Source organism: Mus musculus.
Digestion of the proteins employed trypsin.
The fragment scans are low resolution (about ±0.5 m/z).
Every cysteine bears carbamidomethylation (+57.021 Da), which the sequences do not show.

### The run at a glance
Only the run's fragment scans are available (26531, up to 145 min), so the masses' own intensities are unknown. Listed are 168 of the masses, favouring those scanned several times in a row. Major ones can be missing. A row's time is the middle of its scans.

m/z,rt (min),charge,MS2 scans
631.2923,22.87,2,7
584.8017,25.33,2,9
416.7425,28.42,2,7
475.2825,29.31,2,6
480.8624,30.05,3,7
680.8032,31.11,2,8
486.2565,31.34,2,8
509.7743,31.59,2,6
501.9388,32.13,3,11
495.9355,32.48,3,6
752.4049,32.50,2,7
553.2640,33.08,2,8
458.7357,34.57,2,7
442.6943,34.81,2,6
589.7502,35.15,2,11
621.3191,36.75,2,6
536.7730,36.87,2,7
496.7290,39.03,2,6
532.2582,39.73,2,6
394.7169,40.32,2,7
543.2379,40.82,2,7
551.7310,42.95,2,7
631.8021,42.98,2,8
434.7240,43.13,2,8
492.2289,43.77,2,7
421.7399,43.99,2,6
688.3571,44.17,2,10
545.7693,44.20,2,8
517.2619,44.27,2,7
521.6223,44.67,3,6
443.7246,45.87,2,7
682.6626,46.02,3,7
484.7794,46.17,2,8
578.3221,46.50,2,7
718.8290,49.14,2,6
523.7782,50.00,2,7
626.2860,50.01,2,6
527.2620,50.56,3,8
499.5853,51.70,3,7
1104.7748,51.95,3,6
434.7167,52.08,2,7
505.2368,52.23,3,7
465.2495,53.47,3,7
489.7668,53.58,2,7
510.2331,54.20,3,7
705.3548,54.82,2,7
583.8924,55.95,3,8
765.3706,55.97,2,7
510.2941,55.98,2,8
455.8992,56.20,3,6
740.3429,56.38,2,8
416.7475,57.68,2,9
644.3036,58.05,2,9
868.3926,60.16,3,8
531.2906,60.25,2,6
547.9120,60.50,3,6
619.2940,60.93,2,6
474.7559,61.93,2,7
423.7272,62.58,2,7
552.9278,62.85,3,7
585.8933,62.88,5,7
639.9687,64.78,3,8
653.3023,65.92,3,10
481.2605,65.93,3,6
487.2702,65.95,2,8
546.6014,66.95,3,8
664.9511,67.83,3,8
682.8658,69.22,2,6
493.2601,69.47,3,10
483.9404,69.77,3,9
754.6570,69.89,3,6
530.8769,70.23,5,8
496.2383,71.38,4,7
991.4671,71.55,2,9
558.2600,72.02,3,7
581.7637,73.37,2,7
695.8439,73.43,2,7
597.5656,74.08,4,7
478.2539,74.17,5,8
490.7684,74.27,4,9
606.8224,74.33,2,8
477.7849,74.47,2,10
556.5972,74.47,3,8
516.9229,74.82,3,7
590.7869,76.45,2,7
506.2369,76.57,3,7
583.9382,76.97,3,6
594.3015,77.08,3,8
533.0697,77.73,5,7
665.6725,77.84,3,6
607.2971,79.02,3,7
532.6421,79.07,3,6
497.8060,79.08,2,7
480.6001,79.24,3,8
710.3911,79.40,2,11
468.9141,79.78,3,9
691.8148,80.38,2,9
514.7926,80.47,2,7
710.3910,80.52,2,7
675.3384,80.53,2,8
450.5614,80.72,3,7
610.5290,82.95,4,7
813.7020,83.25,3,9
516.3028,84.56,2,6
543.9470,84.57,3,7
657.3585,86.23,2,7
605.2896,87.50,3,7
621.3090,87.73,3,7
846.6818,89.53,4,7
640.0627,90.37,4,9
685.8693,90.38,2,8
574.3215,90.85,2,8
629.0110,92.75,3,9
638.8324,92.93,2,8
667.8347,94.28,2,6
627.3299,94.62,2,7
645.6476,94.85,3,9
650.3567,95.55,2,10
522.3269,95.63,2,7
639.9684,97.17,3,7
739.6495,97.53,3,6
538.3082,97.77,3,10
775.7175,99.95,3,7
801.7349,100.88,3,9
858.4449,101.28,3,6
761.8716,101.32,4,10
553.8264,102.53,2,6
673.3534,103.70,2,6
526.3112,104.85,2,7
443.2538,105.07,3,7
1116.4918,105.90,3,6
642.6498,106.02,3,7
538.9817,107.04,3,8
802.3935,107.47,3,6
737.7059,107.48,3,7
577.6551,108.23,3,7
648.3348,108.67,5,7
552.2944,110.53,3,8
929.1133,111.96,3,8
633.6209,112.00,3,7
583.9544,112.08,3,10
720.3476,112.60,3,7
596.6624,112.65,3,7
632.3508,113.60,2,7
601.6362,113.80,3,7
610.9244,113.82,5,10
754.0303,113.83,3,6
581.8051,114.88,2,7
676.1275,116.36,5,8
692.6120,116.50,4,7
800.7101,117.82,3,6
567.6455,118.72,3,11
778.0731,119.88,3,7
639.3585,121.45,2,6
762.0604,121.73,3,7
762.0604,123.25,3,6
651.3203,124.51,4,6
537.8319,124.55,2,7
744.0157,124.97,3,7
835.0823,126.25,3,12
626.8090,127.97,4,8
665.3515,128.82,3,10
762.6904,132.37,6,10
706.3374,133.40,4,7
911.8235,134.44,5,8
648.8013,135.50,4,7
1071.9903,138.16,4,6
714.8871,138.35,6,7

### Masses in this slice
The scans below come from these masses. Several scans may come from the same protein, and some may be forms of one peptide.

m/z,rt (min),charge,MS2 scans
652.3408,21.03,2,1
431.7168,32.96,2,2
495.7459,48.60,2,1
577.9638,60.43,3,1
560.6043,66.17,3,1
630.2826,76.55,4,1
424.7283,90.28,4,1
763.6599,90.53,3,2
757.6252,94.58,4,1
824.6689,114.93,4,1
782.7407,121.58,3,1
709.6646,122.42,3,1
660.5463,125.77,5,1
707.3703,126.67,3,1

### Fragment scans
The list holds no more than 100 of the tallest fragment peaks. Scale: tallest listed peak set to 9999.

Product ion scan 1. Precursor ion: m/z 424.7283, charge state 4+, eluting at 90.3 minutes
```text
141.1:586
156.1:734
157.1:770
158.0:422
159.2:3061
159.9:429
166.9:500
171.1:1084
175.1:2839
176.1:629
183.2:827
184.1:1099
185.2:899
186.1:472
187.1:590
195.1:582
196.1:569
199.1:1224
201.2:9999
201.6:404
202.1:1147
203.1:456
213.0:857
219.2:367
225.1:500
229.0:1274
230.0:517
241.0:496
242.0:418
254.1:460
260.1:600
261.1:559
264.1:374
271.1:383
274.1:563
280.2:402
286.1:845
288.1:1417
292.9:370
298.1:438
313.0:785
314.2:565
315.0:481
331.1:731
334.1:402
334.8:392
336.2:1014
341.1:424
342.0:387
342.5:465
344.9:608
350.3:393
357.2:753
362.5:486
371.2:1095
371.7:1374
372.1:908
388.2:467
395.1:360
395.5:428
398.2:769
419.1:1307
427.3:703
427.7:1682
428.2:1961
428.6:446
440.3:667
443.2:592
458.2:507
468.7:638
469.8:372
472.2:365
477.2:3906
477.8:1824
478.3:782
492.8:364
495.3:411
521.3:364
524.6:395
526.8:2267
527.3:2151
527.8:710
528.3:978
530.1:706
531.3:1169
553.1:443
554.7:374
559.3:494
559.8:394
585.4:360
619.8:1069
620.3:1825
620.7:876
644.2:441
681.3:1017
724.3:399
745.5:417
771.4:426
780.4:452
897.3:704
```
Best match: DLGATWVVLGHSERR
Assignment confidence: near certain
Protein: Triosephosphate isomerase (Tpi1, P17751)
Assignments: [(201.2, "a2"), (477.2, "y8(2+)"), (159.2, "immonium W"), (175.1, "y1"), (526.8, "y9(2+)"), (428.2, "y7(2+)"), (620.3, "y10(2+)"), (229.0, "b2"), (371.2, "y6(2+)"), (286.1, "b3"), (357.2, "b4"), (331.1, "y2"), (458.2, "b5"), (644.2, "b6")]

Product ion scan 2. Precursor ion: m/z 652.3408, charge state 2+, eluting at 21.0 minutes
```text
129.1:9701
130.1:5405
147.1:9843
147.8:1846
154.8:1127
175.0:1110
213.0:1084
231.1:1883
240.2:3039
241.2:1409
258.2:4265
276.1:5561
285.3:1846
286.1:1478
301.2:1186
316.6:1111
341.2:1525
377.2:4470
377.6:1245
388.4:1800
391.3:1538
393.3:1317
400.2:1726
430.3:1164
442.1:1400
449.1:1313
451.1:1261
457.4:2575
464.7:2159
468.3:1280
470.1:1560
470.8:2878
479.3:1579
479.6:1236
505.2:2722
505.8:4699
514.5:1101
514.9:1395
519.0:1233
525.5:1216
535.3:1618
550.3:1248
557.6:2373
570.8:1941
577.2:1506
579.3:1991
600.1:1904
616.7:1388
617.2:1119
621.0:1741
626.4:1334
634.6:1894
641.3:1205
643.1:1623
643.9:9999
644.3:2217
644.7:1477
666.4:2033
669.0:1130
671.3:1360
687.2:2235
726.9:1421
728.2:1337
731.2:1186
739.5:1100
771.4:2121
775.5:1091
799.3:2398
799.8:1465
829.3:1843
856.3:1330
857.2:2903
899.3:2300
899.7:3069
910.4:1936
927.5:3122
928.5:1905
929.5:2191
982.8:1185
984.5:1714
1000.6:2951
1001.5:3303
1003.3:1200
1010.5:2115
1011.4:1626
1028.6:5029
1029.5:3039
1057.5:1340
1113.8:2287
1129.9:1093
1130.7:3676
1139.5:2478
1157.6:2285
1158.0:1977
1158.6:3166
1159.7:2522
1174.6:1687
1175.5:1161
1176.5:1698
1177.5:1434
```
Best match: RKWEQAGATEK
Assignment confidence: near certain
Protein: Histocompatibility 2, Q region locus 4 (H2-Q4, Q8HWB2)
Assignments: [(147.1, "y1"), (129.1, "a1"), (276.1, "y2"), (1028.6, "b9"), (377.2, "y3"), (927.5, "b8"), (1029.5, "b9+i"), (505.2, "y5"), (1139.5, "b10-H2O"), (799.3, "b6"), (1157.6, "b10"), (1010.5, "b9-H2O"), (910.4, "b8-NH3"), (928.5, "b8+i"), (600.1, "b4"), (285.3, "b2"), (1011.4, "b9-H2O+i"), (856.3, "b7")]

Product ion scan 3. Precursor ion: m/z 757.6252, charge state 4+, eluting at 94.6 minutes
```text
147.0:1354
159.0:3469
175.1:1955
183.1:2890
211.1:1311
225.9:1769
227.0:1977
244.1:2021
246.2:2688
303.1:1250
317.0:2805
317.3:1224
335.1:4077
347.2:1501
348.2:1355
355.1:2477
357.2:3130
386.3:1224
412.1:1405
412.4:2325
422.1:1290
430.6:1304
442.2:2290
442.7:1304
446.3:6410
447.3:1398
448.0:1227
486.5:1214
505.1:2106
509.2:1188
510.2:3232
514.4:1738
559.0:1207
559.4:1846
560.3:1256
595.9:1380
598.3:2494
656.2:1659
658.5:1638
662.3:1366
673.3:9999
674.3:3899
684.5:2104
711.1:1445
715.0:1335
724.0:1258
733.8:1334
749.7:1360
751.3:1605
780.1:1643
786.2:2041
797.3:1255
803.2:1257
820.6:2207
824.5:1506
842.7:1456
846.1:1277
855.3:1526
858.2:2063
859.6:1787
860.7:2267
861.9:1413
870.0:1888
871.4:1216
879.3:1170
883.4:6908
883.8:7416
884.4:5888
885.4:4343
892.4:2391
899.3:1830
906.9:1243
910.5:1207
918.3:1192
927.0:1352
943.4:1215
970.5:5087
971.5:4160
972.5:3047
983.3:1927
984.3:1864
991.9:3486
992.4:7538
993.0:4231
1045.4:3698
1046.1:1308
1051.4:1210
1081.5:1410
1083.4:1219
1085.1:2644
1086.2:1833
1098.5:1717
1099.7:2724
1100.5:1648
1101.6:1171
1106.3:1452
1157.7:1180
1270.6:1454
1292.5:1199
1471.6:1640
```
Best match: SSCLGPEKWPGACKENQQSPINIVTAR
Assignment confidence: near certain
Protein: Carbonic anhydrase 4 (Ca4, Q64444)
Assignments: [(673.3, "y6"), (992.4, "y18(2+)"), (883.4, "y8"), (446.3, "y4"), (970.5, "y9"), (335.1, "b3"), (674.3, "y6+i"), (1045.4, "b9"), (159.0, "immonium W"), (317.0, "b3-H2O"), (246.2, "y2"), (1085.1, "y19(2+)"), (442.2, "y8(2+)"), (505.1, "b5"), (175.1, "y1"), (559.4, "y5"), (1098.5, "y10"), (347.2, "y3"), (1270.6, "b12"), (447.3, "y4+i"), (147.0, "a2"), (943.4, "y17(2+)"), (879.3, "y15(2+)")]

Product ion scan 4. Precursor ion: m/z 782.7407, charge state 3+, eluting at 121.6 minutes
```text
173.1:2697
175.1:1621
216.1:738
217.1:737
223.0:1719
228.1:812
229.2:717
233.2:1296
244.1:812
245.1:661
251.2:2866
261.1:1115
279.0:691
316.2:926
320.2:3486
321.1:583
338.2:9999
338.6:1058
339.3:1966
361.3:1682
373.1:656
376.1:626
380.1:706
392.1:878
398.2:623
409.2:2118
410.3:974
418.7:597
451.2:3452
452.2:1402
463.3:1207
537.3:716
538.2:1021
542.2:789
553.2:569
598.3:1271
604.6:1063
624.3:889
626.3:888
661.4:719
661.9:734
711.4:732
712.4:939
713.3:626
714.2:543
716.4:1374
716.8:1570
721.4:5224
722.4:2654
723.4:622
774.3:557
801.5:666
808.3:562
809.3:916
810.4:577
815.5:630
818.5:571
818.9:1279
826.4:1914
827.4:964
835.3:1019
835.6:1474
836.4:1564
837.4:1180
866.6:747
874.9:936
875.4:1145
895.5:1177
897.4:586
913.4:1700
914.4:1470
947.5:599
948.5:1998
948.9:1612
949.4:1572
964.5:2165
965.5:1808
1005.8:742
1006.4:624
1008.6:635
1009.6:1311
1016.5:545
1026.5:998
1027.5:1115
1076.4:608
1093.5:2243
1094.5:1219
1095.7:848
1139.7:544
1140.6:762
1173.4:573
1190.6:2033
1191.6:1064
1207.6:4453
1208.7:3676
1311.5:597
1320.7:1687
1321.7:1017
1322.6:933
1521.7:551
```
Best match: SIHLFIDSLLNEENPSKAYR
Assignment confidence: very likely
Competing matches: SIHLFIDSLLNEENPSKYAR - long shot
Two adjacent residues could be the other way round.
Protein: Lipoprotein lipase (Lpl, P11152)
Assignments, assuming the first: [(338.2, "y2 or b3"), (721.4, "y6"), (1207.6, "y10"), (1208.7, "y10+i"), (320.2, "y2-H2O or b3-H2O"), (451.2, "b4"), (173.1, "a2"), (722.4, "y6+i"), (1093.5, "y9"), (964.5, "y8"), (409.2, "y3"), (948.5, "y16(2+)"), (826.4, "b7"), (913.4, "b8"), (1320.7, "y11"), (361.3, "y6(2+)"), (175.1, "y1"), (452.2, "b4+i"), (818.9, "y14(2+)"), (598.3, "b5"), (1094.5, "y9+i"), (895.5, "b8-H2O"), (875.4, "y15(2+)"), (604.6, "y10(2+)"), (835.3, "y7"), (1321.7, "y11+i"), (1026.5, "b9"), (827.4, "b7+i"), (624.3, "y5"), (711.4, "b6"), (537.3, "y4"), (1008.6, "b9-H2O"), (1076.4, "y9-NH3"), (947.5, "y8-NH3"), (1139.7, "b10")]

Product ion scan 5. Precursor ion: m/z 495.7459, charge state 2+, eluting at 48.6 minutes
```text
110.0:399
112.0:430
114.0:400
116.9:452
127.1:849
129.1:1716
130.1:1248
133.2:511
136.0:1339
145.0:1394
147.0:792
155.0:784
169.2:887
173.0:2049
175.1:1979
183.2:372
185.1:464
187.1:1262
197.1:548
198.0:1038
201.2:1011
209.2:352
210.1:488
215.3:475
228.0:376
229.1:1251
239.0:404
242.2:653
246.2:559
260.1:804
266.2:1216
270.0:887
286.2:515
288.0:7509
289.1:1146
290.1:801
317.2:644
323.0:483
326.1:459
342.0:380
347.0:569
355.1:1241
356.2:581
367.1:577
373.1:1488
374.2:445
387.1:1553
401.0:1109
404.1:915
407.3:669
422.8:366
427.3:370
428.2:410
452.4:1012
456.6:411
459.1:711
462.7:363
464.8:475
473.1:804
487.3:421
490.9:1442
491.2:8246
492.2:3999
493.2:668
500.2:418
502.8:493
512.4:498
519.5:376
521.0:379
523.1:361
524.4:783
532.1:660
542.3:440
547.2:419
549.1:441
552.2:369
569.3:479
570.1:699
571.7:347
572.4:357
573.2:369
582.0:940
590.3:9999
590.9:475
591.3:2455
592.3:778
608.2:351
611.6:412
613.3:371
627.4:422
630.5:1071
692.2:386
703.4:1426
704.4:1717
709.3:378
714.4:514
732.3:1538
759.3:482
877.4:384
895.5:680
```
Best match: (ac)-SASLENTAR
Assignment confidence: near certain
Protein: OTTMUSG00000010694 protein (Zfp600, Q32P07)
Assignments: [(590.3, "y5"), (288.0, "b3"), (173.0, "a2"), (175.1, "y1"), (703.4, "y6"), (229.1, "y2-NH3"), (130.1, "b1"), (401.0, "b4"), (201.2, "b2"), (270.0, "b3-H2O"), (260.1, "a3"), (246.2, "y2"), (573.2, "y5-NH3")]

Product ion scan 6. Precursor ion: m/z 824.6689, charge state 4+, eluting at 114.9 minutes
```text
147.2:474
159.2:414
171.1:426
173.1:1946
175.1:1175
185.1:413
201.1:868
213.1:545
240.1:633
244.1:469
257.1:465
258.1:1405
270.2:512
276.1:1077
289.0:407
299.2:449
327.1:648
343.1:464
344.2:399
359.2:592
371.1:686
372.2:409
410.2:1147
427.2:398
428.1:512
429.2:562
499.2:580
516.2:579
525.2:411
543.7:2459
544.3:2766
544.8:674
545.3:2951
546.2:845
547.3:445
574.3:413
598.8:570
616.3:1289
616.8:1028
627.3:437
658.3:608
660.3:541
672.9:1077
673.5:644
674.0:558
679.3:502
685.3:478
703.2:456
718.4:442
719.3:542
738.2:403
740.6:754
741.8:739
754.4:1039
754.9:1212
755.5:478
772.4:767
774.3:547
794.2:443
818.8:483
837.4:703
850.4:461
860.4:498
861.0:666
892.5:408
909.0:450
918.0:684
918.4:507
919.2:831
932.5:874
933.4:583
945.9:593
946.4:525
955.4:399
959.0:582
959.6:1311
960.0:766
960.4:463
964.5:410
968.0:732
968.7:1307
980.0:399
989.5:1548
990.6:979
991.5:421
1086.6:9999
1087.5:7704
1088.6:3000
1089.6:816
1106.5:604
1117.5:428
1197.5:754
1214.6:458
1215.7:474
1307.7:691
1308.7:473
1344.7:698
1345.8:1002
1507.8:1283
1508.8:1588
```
Best match: SIGIQKPVGHVDIYPN(deam)GGTFQPGCNIGEAIR
Assignment confidence: very likely
Protein: Lipoprotein lipase (Lpl, P11152)
Assignments: [(1086.6, "y10"), (1087.5, "y10+i"), (545.3, "y5"), (543.7, "y10(2+)"), (173.1, "a2"), (989.5, "y9"), (258.1, "b3"), (616.3, "b12(2+)"), (1507.8, "b14"), (175.1, "y1"), (672.9, "b13(2+)"), (754.4, "y7-H2O or b14(2+)"), (990.6, "y9+i"), (932.5, "y8"), (201.1, "b2"), (546.2, "y5+i"), (772.4, "y7"), (371.1, "b4"), (240.1, "b3-H2O"), (359.2, "y3"), (933.4, "y8+i"), (499.2, "b5"), (270.2, "y2-H2O")]

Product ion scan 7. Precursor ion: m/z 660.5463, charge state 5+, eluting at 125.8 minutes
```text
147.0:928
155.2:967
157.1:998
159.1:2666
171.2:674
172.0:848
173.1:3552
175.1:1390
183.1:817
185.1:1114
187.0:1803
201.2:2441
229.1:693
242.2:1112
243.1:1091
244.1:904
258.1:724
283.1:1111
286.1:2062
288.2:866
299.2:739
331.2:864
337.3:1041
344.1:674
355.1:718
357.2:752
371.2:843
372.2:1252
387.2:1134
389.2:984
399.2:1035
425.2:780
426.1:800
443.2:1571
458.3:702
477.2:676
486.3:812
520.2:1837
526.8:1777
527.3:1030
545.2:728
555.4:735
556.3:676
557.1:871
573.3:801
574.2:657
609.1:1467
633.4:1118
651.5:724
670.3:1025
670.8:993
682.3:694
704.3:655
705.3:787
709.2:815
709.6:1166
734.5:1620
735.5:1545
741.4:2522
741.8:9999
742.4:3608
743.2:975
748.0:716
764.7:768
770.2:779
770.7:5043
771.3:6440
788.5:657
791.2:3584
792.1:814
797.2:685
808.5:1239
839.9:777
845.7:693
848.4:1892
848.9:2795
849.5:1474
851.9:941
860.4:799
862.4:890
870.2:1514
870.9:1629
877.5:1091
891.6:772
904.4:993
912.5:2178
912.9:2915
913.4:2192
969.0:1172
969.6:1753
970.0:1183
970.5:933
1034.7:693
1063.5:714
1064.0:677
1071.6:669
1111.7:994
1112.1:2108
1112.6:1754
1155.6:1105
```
Best match: VTNGAFTGEISPGMIKDLGATWVVLGHSERR
Assignment confidence: near certain
Protein: Triosephosphate isomerase (Tpi1, P17751)
Assignments: [(741.8, "y20(3+)"), (770.7, "y21(3+)"), (791.2, "y14(2+)"), (173.1, "a2"), (159.1, "immonium W"), (741.4, "y6"), (201.2, "b2"), (912.5, "y16(2+)"), (848.4, "y15(2+)"), (443.2, "b5"), (175.1, "y1"), (372.2, "b4"), (969.0, "y17(2+)"), (877.5, "b9"), (1111.7, "y20(2+)"), (331.2, "y2"), (183.1, "b2-H2O"), (573.3, "b6-NH3"), (425.2, "b5-H2O"), (355.1, "b4-NH3")]

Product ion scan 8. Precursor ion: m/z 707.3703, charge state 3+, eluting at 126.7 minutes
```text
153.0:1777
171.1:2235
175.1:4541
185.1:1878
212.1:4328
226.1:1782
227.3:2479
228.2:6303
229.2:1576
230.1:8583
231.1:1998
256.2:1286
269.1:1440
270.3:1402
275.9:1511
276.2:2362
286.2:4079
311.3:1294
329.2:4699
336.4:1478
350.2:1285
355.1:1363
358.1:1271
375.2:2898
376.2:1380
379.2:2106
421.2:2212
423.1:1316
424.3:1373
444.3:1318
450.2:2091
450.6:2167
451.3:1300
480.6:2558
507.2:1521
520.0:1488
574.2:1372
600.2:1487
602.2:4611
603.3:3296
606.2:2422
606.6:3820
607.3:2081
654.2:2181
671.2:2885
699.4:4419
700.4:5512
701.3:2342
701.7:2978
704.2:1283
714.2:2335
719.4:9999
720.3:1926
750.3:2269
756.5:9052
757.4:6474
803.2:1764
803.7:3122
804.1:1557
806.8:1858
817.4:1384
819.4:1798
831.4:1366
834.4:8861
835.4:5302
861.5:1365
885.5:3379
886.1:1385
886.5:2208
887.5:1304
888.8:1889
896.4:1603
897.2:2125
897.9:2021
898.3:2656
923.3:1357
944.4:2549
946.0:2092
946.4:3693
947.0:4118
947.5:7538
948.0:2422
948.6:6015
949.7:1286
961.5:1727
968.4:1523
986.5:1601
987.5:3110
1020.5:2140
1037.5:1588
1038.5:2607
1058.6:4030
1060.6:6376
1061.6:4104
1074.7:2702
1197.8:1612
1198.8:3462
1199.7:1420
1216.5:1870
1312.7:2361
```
Best match: TKVADYMNHLIDIGVAGFR
Assignment confidence: near certain
Protein: Alpha-amylase 1 (Amy1, P00687) (or a close relative)
Assignments: [(719.4, "y7"), (834.4, "y8"), (230.1, "b2"), (947.5, "y9"), (1060.6, "y10"), (835.4, "y8+i"), (329.2, "b3"), (175.1, "y1"), (1061.6, "y10+i"), (946.4, "y17(2+)"), (803.7, "y14(2+)"), (379.2, "y3"), (450.2, "y4"), (720.3, "y7+i"), (1197.8, "y11"), (896.4, "y16(2+)")]

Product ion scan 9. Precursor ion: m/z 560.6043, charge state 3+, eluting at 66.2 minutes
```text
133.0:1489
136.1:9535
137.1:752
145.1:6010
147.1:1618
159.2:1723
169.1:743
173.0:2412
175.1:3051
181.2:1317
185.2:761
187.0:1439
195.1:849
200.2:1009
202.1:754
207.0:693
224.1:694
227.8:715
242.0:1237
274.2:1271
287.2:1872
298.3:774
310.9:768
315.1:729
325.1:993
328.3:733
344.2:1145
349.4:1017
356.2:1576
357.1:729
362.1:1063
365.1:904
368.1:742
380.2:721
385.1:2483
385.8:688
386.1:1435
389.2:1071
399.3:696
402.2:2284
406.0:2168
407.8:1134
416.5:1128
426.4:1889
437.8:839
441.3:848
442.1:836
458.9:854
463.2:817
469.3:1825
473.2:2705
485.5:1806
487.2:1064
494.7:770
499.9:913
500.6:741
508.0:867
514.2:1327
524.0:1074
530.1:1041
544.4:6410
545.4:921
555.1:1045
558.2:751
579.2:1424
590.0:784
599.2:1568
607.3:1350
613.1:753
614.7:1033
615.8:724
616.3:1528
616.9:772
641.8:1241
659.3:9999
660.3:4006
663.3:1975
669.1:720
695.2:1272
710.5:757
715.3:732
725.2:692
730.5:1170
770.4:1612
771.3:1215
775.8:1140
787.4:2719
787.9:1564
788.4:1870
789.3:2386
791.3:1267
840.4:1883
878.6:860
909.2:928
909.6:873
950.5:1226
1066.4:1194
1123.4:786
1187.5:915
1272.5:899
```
Best match: TASGGIENYQDAAQVR
Assignment confidence: near certain
Protein: Alpha-amylase 1 (Amy1, P00687)
Assignments: [(659.3, "y6"), (136.1, "immonium Y"), (544.4, "y5"), (145.1, "a2"), (660.3, "y6+i"), (175.1, "y1"), (787.4, "y7"), (473.2, "y4"), (173.0, "b2"), (402.2, "y3"), (469.3, "b6-H2O"), (770.4, "y7-NH3"), (616.3, "b7"), (274.2, "y2"), (950.5, "y8"), (487.2, "b6"), (545.4, "y5+i")]

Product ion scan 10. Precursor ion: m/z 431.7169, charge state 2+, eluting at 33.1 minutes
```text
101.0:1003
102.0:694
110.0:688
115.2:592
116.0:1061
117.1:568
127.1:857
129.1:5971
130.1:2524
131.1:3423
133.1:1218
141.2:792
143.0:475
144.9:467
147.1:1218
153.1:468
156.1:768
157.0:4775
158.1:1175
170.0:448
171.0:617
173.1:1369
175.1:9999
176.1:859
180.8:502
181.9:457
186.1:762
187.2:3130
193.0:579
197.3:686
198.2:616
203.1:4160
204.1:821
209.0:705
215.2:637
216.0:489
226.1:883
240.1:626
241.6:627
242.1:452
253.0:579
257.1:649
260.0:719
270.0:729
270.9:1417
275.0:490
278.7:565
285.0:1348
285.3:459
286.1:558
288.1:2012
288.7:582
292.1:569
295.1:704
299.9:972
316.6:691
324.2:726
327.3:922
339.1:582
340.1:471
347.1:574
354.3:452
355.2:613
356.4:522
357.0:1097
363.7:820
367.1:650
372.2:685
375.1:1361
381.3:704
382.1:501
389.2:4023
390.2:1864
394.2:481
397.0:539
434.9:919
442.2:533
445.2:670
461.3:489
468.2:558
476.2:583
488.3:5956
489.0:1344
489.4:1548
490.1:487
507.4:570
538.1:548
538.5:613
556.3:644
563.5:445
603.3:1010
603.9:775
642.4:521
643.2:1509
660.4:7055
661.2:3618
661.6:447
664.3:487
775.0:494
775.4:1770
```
Best match: SDGDVTLR
Assignment confidence: near certain
Protein: Histocompatibility 2, Q region locus 4 (H2-Q4, Q8HWB2)
Assignments: [(175.1, "y1 or a2"), (660.4, "y6"), (488.3, "y4"), (157.0, "y1-H2O"), (203.1, "b2"), (389.2, "y3"), (661.2, "y6+i"), (288.1, "y2"), (775.4, "y7"), (375.1, "b4"), (357.0, "b4-H2O"), (603.3, "y5"), (260.0, "b3"), (372.2, "y3-NH3"), (642.4, "y6-H2O"), (242.1, "b3-H2O")]

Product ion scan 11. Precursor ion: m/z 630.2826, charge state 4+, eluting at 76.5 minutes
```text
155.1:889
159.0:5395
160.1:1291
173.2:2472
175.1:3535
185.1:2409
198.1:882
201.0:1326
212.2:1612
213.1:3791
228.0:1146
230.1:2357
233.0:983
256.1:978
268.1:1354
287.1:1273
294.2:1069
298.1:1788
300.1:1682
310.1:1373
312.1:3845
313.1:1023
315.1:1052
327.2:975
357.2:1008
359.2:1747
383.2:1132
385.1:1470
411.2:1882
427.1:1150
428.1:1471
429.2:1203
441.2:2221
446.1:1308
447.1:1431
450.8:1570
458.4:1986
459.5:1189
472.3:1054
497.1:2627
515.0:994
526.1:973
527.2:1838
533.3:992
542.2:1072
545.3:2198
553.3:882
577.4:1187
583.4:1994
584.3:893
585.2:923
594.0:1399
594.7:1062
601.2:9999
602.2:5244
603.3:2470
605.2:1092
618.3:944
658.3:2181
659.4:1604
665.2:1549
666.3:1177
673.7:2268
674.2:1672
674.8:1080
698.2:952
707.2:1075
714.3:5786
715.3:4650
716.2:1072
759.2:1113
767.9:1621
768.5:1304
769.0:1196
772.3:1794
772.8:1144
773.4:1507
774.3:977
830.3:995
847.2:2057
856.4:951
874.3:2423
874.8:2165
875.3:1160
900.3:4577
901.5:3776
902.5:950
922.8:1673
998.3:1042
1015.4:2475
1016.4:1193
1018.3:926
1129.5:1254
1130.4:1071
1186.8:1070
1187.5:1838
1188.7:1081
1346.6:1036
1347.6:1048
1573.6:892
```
Best match: TKEVSINPDSTCGNDWICEHR
Assignment confidence: near certain
Protein: Alpha-amylase 1 (Amy1, P00687)
Assignments: [(601.2, "y4"), (714.3, "y5"), (159.0, "immonium W"), (602.2, "y4+i"), (900.3, "y6"), (312.1, "y2"), (213.1, "b2-NH3"), (175.1, "y1"), (1015.4, "y7"), (874.3, "y14(2+)"), (230.1, "b2"), (673.7, "y10(2+)"), (441.2, "y3"), (545.3, "b5"), (658.3, "b6"), (527.2, "b5-H2O or b10-H2O(2+)"), (359.2, "b3"), (767.9, "y12(2+)"), (450.8, "y6(2+)"), (1129.5, "y8"), (1016.4, "y7+i"), (1130.4, "y8+i"), (294.2, "y2-H2O"), (1347.6, "y10+i"), (1346.6, "y10")]

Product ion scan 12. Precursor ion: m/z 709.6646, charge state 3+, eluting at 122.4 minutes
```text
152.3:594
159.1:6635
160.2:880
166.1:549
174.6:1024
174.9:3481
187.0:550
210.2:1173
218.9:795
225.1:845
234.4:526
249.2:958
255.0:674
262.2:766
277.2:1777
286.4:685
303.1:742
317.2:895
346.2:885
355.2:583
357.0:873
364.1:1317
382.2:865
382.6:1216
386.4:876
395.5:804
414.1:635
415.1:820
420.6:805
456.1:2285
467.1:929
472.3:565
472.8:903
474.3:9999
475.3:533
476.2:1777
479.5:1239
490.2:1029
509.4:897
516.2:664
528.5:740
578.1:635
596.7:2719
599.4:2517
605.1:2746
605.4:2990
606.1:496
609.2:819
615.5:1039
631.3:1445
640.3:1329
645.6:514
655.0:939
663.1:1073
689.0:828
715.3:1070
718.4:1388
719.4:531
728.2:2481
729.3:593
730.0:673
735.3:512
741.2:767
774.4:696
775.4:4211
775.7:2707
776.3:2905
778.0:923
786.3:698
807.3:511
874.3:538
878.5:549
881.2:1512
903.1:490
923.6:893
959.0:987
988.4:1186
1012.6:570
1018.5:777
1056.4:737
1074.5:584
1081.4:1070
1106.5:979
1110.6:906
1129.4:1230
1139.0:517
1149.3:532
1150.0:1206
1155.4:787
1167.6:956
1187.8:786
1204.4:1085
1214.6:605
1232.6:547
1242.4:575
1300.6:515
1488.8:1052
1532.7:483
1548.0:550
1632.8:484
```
Best match: MSYLKNWGEGWGLMPSDR
Assignment confidence: near certain
Protein: Alpha-amylase 1 (Amy1, P00687)
Assignments: [(474.3, "y4"), (159.1, "immonium W"), (775.4, "y7"), (174.9, "y1"), (605.4, "y5"), (718.4, "y6"), (364.1, "b3-H2O"), (923.6, "b7"), (382.2, "b3"), (1018.5, "y9"), (475.3, "y4+i"), (1632.8, "y14")]

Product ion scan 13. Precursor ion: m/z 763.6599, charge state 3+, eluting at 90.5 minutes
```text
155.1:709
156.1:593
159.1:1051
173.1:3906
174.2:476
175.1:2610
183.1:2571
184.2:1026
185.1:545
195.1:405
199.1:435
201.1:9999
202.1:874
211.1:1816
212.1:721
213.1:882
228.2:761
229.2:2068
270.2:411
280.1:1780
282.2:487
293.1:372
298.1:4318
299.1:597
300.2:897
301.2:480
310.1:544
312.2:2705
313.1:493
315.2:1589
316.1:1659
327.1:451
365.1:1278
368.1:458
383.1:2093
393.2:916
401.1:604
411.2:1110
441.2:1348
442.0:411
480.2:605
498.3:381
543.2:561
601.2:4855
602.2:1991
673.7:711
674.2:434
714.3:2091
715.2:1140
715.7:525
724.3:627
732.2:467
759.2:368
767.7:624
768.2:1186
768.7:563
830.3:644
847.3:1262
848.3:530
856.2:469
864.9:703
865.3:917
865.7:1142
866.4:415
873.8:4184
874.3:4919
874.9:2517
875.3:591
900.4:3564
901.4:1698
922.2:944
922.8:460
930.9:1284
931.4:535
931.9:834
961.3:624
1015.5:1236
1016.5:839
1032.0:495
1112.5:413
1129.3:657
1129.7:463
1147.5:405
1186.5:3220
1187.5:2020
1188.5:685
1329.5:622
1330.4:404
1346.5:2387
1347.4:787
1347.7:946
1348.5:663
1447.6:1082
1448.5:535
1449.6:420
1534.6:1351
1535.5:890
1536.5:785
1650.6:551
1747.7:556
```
Compared with scan 11, this peptide measures about 229.14 Da lighter. Shared peaks include that scan's y4, y5, y6, y7, y10, y10(2+), y12(2+) and y14(2+). Shifted by that mass: that scan's b5 to 316.1 (b3 here).
Best match: EVSINPDSTCGNDWICEHR
Assignment confidence: near certain
Protein: Alpha-amylase 1 (Amy1, P00687)
Assignments: [(201.1, "a2"), (874.3, "y14(2+)"), (601.2, "y4"), (298.1, "b3-H2O"), (900.4, "y6"), (1186.5, "y9"), (312.2, "y2"), (175.1, "y1"), (1346.5, "y10"), (714.3, "y5"), (229.2, "b2"), (1187.5, "y9+i"), (602.2, "y4+i"), (211.1, "b2-H2O"), (901.4, "y6+i"), (316.1, "b3"), (1534.6, "y12"), (441.2, "y3"), (930.9, "y15(2+)"), (1015.5, "y7"), (768.2, "y12(2+)"), (715.2, "y5+i"), (411.2, "b4-H2O"), (1447.6, "y11"), (159.1, "immonium W"), (1535.5, "y12+i"), (1016.5, "y7+i"), (1347.4, "y10+i"), (673.7, "y10(2+)"), (864.9, "y14-H2O(2+)"), (724.3, "y11(2+)"), (1329.5, "y10-NH3"), (1448.5, "y11+i"), (1112.5, "y8-NH3"), (1330.4, "y10-NH3+i")]

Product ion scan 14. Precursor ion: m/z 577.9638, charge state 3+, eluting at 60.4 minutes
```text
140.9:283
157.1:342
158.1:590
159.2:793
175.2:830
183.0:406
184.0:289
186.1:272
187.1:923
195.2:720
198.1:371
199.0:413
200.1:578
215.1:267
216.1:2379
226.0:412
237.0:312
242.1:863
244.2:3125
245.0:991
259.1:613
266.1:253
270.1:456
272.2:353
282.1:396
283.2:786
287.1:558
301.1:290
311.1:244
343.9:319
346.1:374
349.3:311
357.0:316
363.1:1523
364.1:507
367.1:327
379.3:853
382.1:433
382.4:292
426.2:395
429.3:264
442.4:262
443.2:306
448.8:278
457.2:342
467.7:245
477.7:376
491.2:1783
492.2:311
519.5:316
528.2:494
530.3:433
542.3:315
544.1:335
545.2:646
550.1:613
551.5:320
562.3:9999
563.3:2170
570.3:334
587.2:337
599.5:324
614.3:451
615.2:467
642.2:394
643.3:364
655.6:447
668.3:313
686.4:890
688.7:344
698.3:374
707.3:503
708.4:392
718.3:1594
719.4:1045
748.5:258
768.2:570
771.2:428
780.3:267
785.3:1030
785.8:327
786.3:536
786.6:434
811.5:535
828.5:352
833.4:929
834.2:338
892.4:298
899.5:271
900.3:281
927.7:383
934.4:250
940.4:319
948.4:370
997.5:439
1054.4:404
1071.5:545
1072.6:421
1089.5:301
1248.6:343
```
Best match: GWLKSNVNDGVAQSTR
Assignment confidence: near certain
Protein: Triosephosphate isomerase (Tpi1, P17751)
Assignments: [(562.3, "y5"), (244.2, "b2"), (216.1, "a2"), (563.3, "y5+i"), (491.2, "y4"), (718.3, "y7"), (363.1, "y3"), (785.3, "b7"), (833.4, "y8"), (686.4, "b6"), (175.2, "y1"), (159.2, "immonium W"), (1071.5, "b10"), (364.1, "y3+i"), (1072.6, "b10+i"), (492.2, "y4+i"), (899.5, "b8")]

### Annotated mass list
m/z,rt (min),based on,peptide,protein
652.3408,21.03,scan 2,RKWEQAGATEK,H2-Q4
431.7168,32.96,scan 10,SDGDVTLR,H2-Q4
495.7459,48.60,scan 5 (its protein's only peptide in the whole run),(ac)-SASLENTAR,Zfp600 (rests on one peptide)
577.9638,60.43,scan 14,GWLKSNVNDGVAQSTR,Tpi1
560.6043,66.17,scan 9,TASGGIENYQDAAQVR,Amy1
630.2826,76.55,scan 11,TKEVSINPDSTCGNDWICEHR,Amy1
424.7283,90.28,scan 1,DLGATWVVLGHSERR,Tpi1
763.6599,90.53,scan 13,EVSINPDSTCGNDWICEHR,Amy1
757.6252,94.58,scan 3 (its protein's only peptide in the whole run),SSCLGPEKWPGACKENQQSPINIVTAR,Ca4 (rests on one peptide)
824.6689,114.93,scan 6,SIGIQKPVGHVDIYPN(deam)GGTFQPGCNIGEAIR,Lpl
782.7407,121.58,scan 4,SIHLFIDSLLNEENPSKAYR,Lpl
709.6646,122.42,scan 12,MSYLKNWGEGWGLMPSDR,Amy1
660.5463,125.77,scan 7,VTNGAFTGEISPGMIKDLGATWVVLGHSERR,Tpi1
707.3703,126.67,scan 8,TKVADYMNHLIDIGVAGFR,Amy1 (or a close relative)

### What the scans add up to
- Scans 1, 7 and 14: 3 peptides of Triosephosphate isomerase (Tpi1, P17751). These scans cover residues 70-100 and 191-206 of its 249 residues.
- Scans 2 and 10: 2 peptides of Histocompatibility 2, Q region locus 4 (H2-Q4, Q8HWB2). These scans cover residues 194-204 and 244-251 of its 354 residues.
- Scans 4 and 6: 2 peptides of Lipoprotein lipase (Lpl, P11152). These scans cover residues 220-250 and 271-290 of its 474 residues.
- Scans 8, 9, 11, 12 and 13: 5 peptides of Alpha-amylase 1 (Amy1, P00687). These scans cover residues 158-173, 192-210, 289-306 and 382-402 of its 511 residues. 1 of the peptides could also come from a close relative.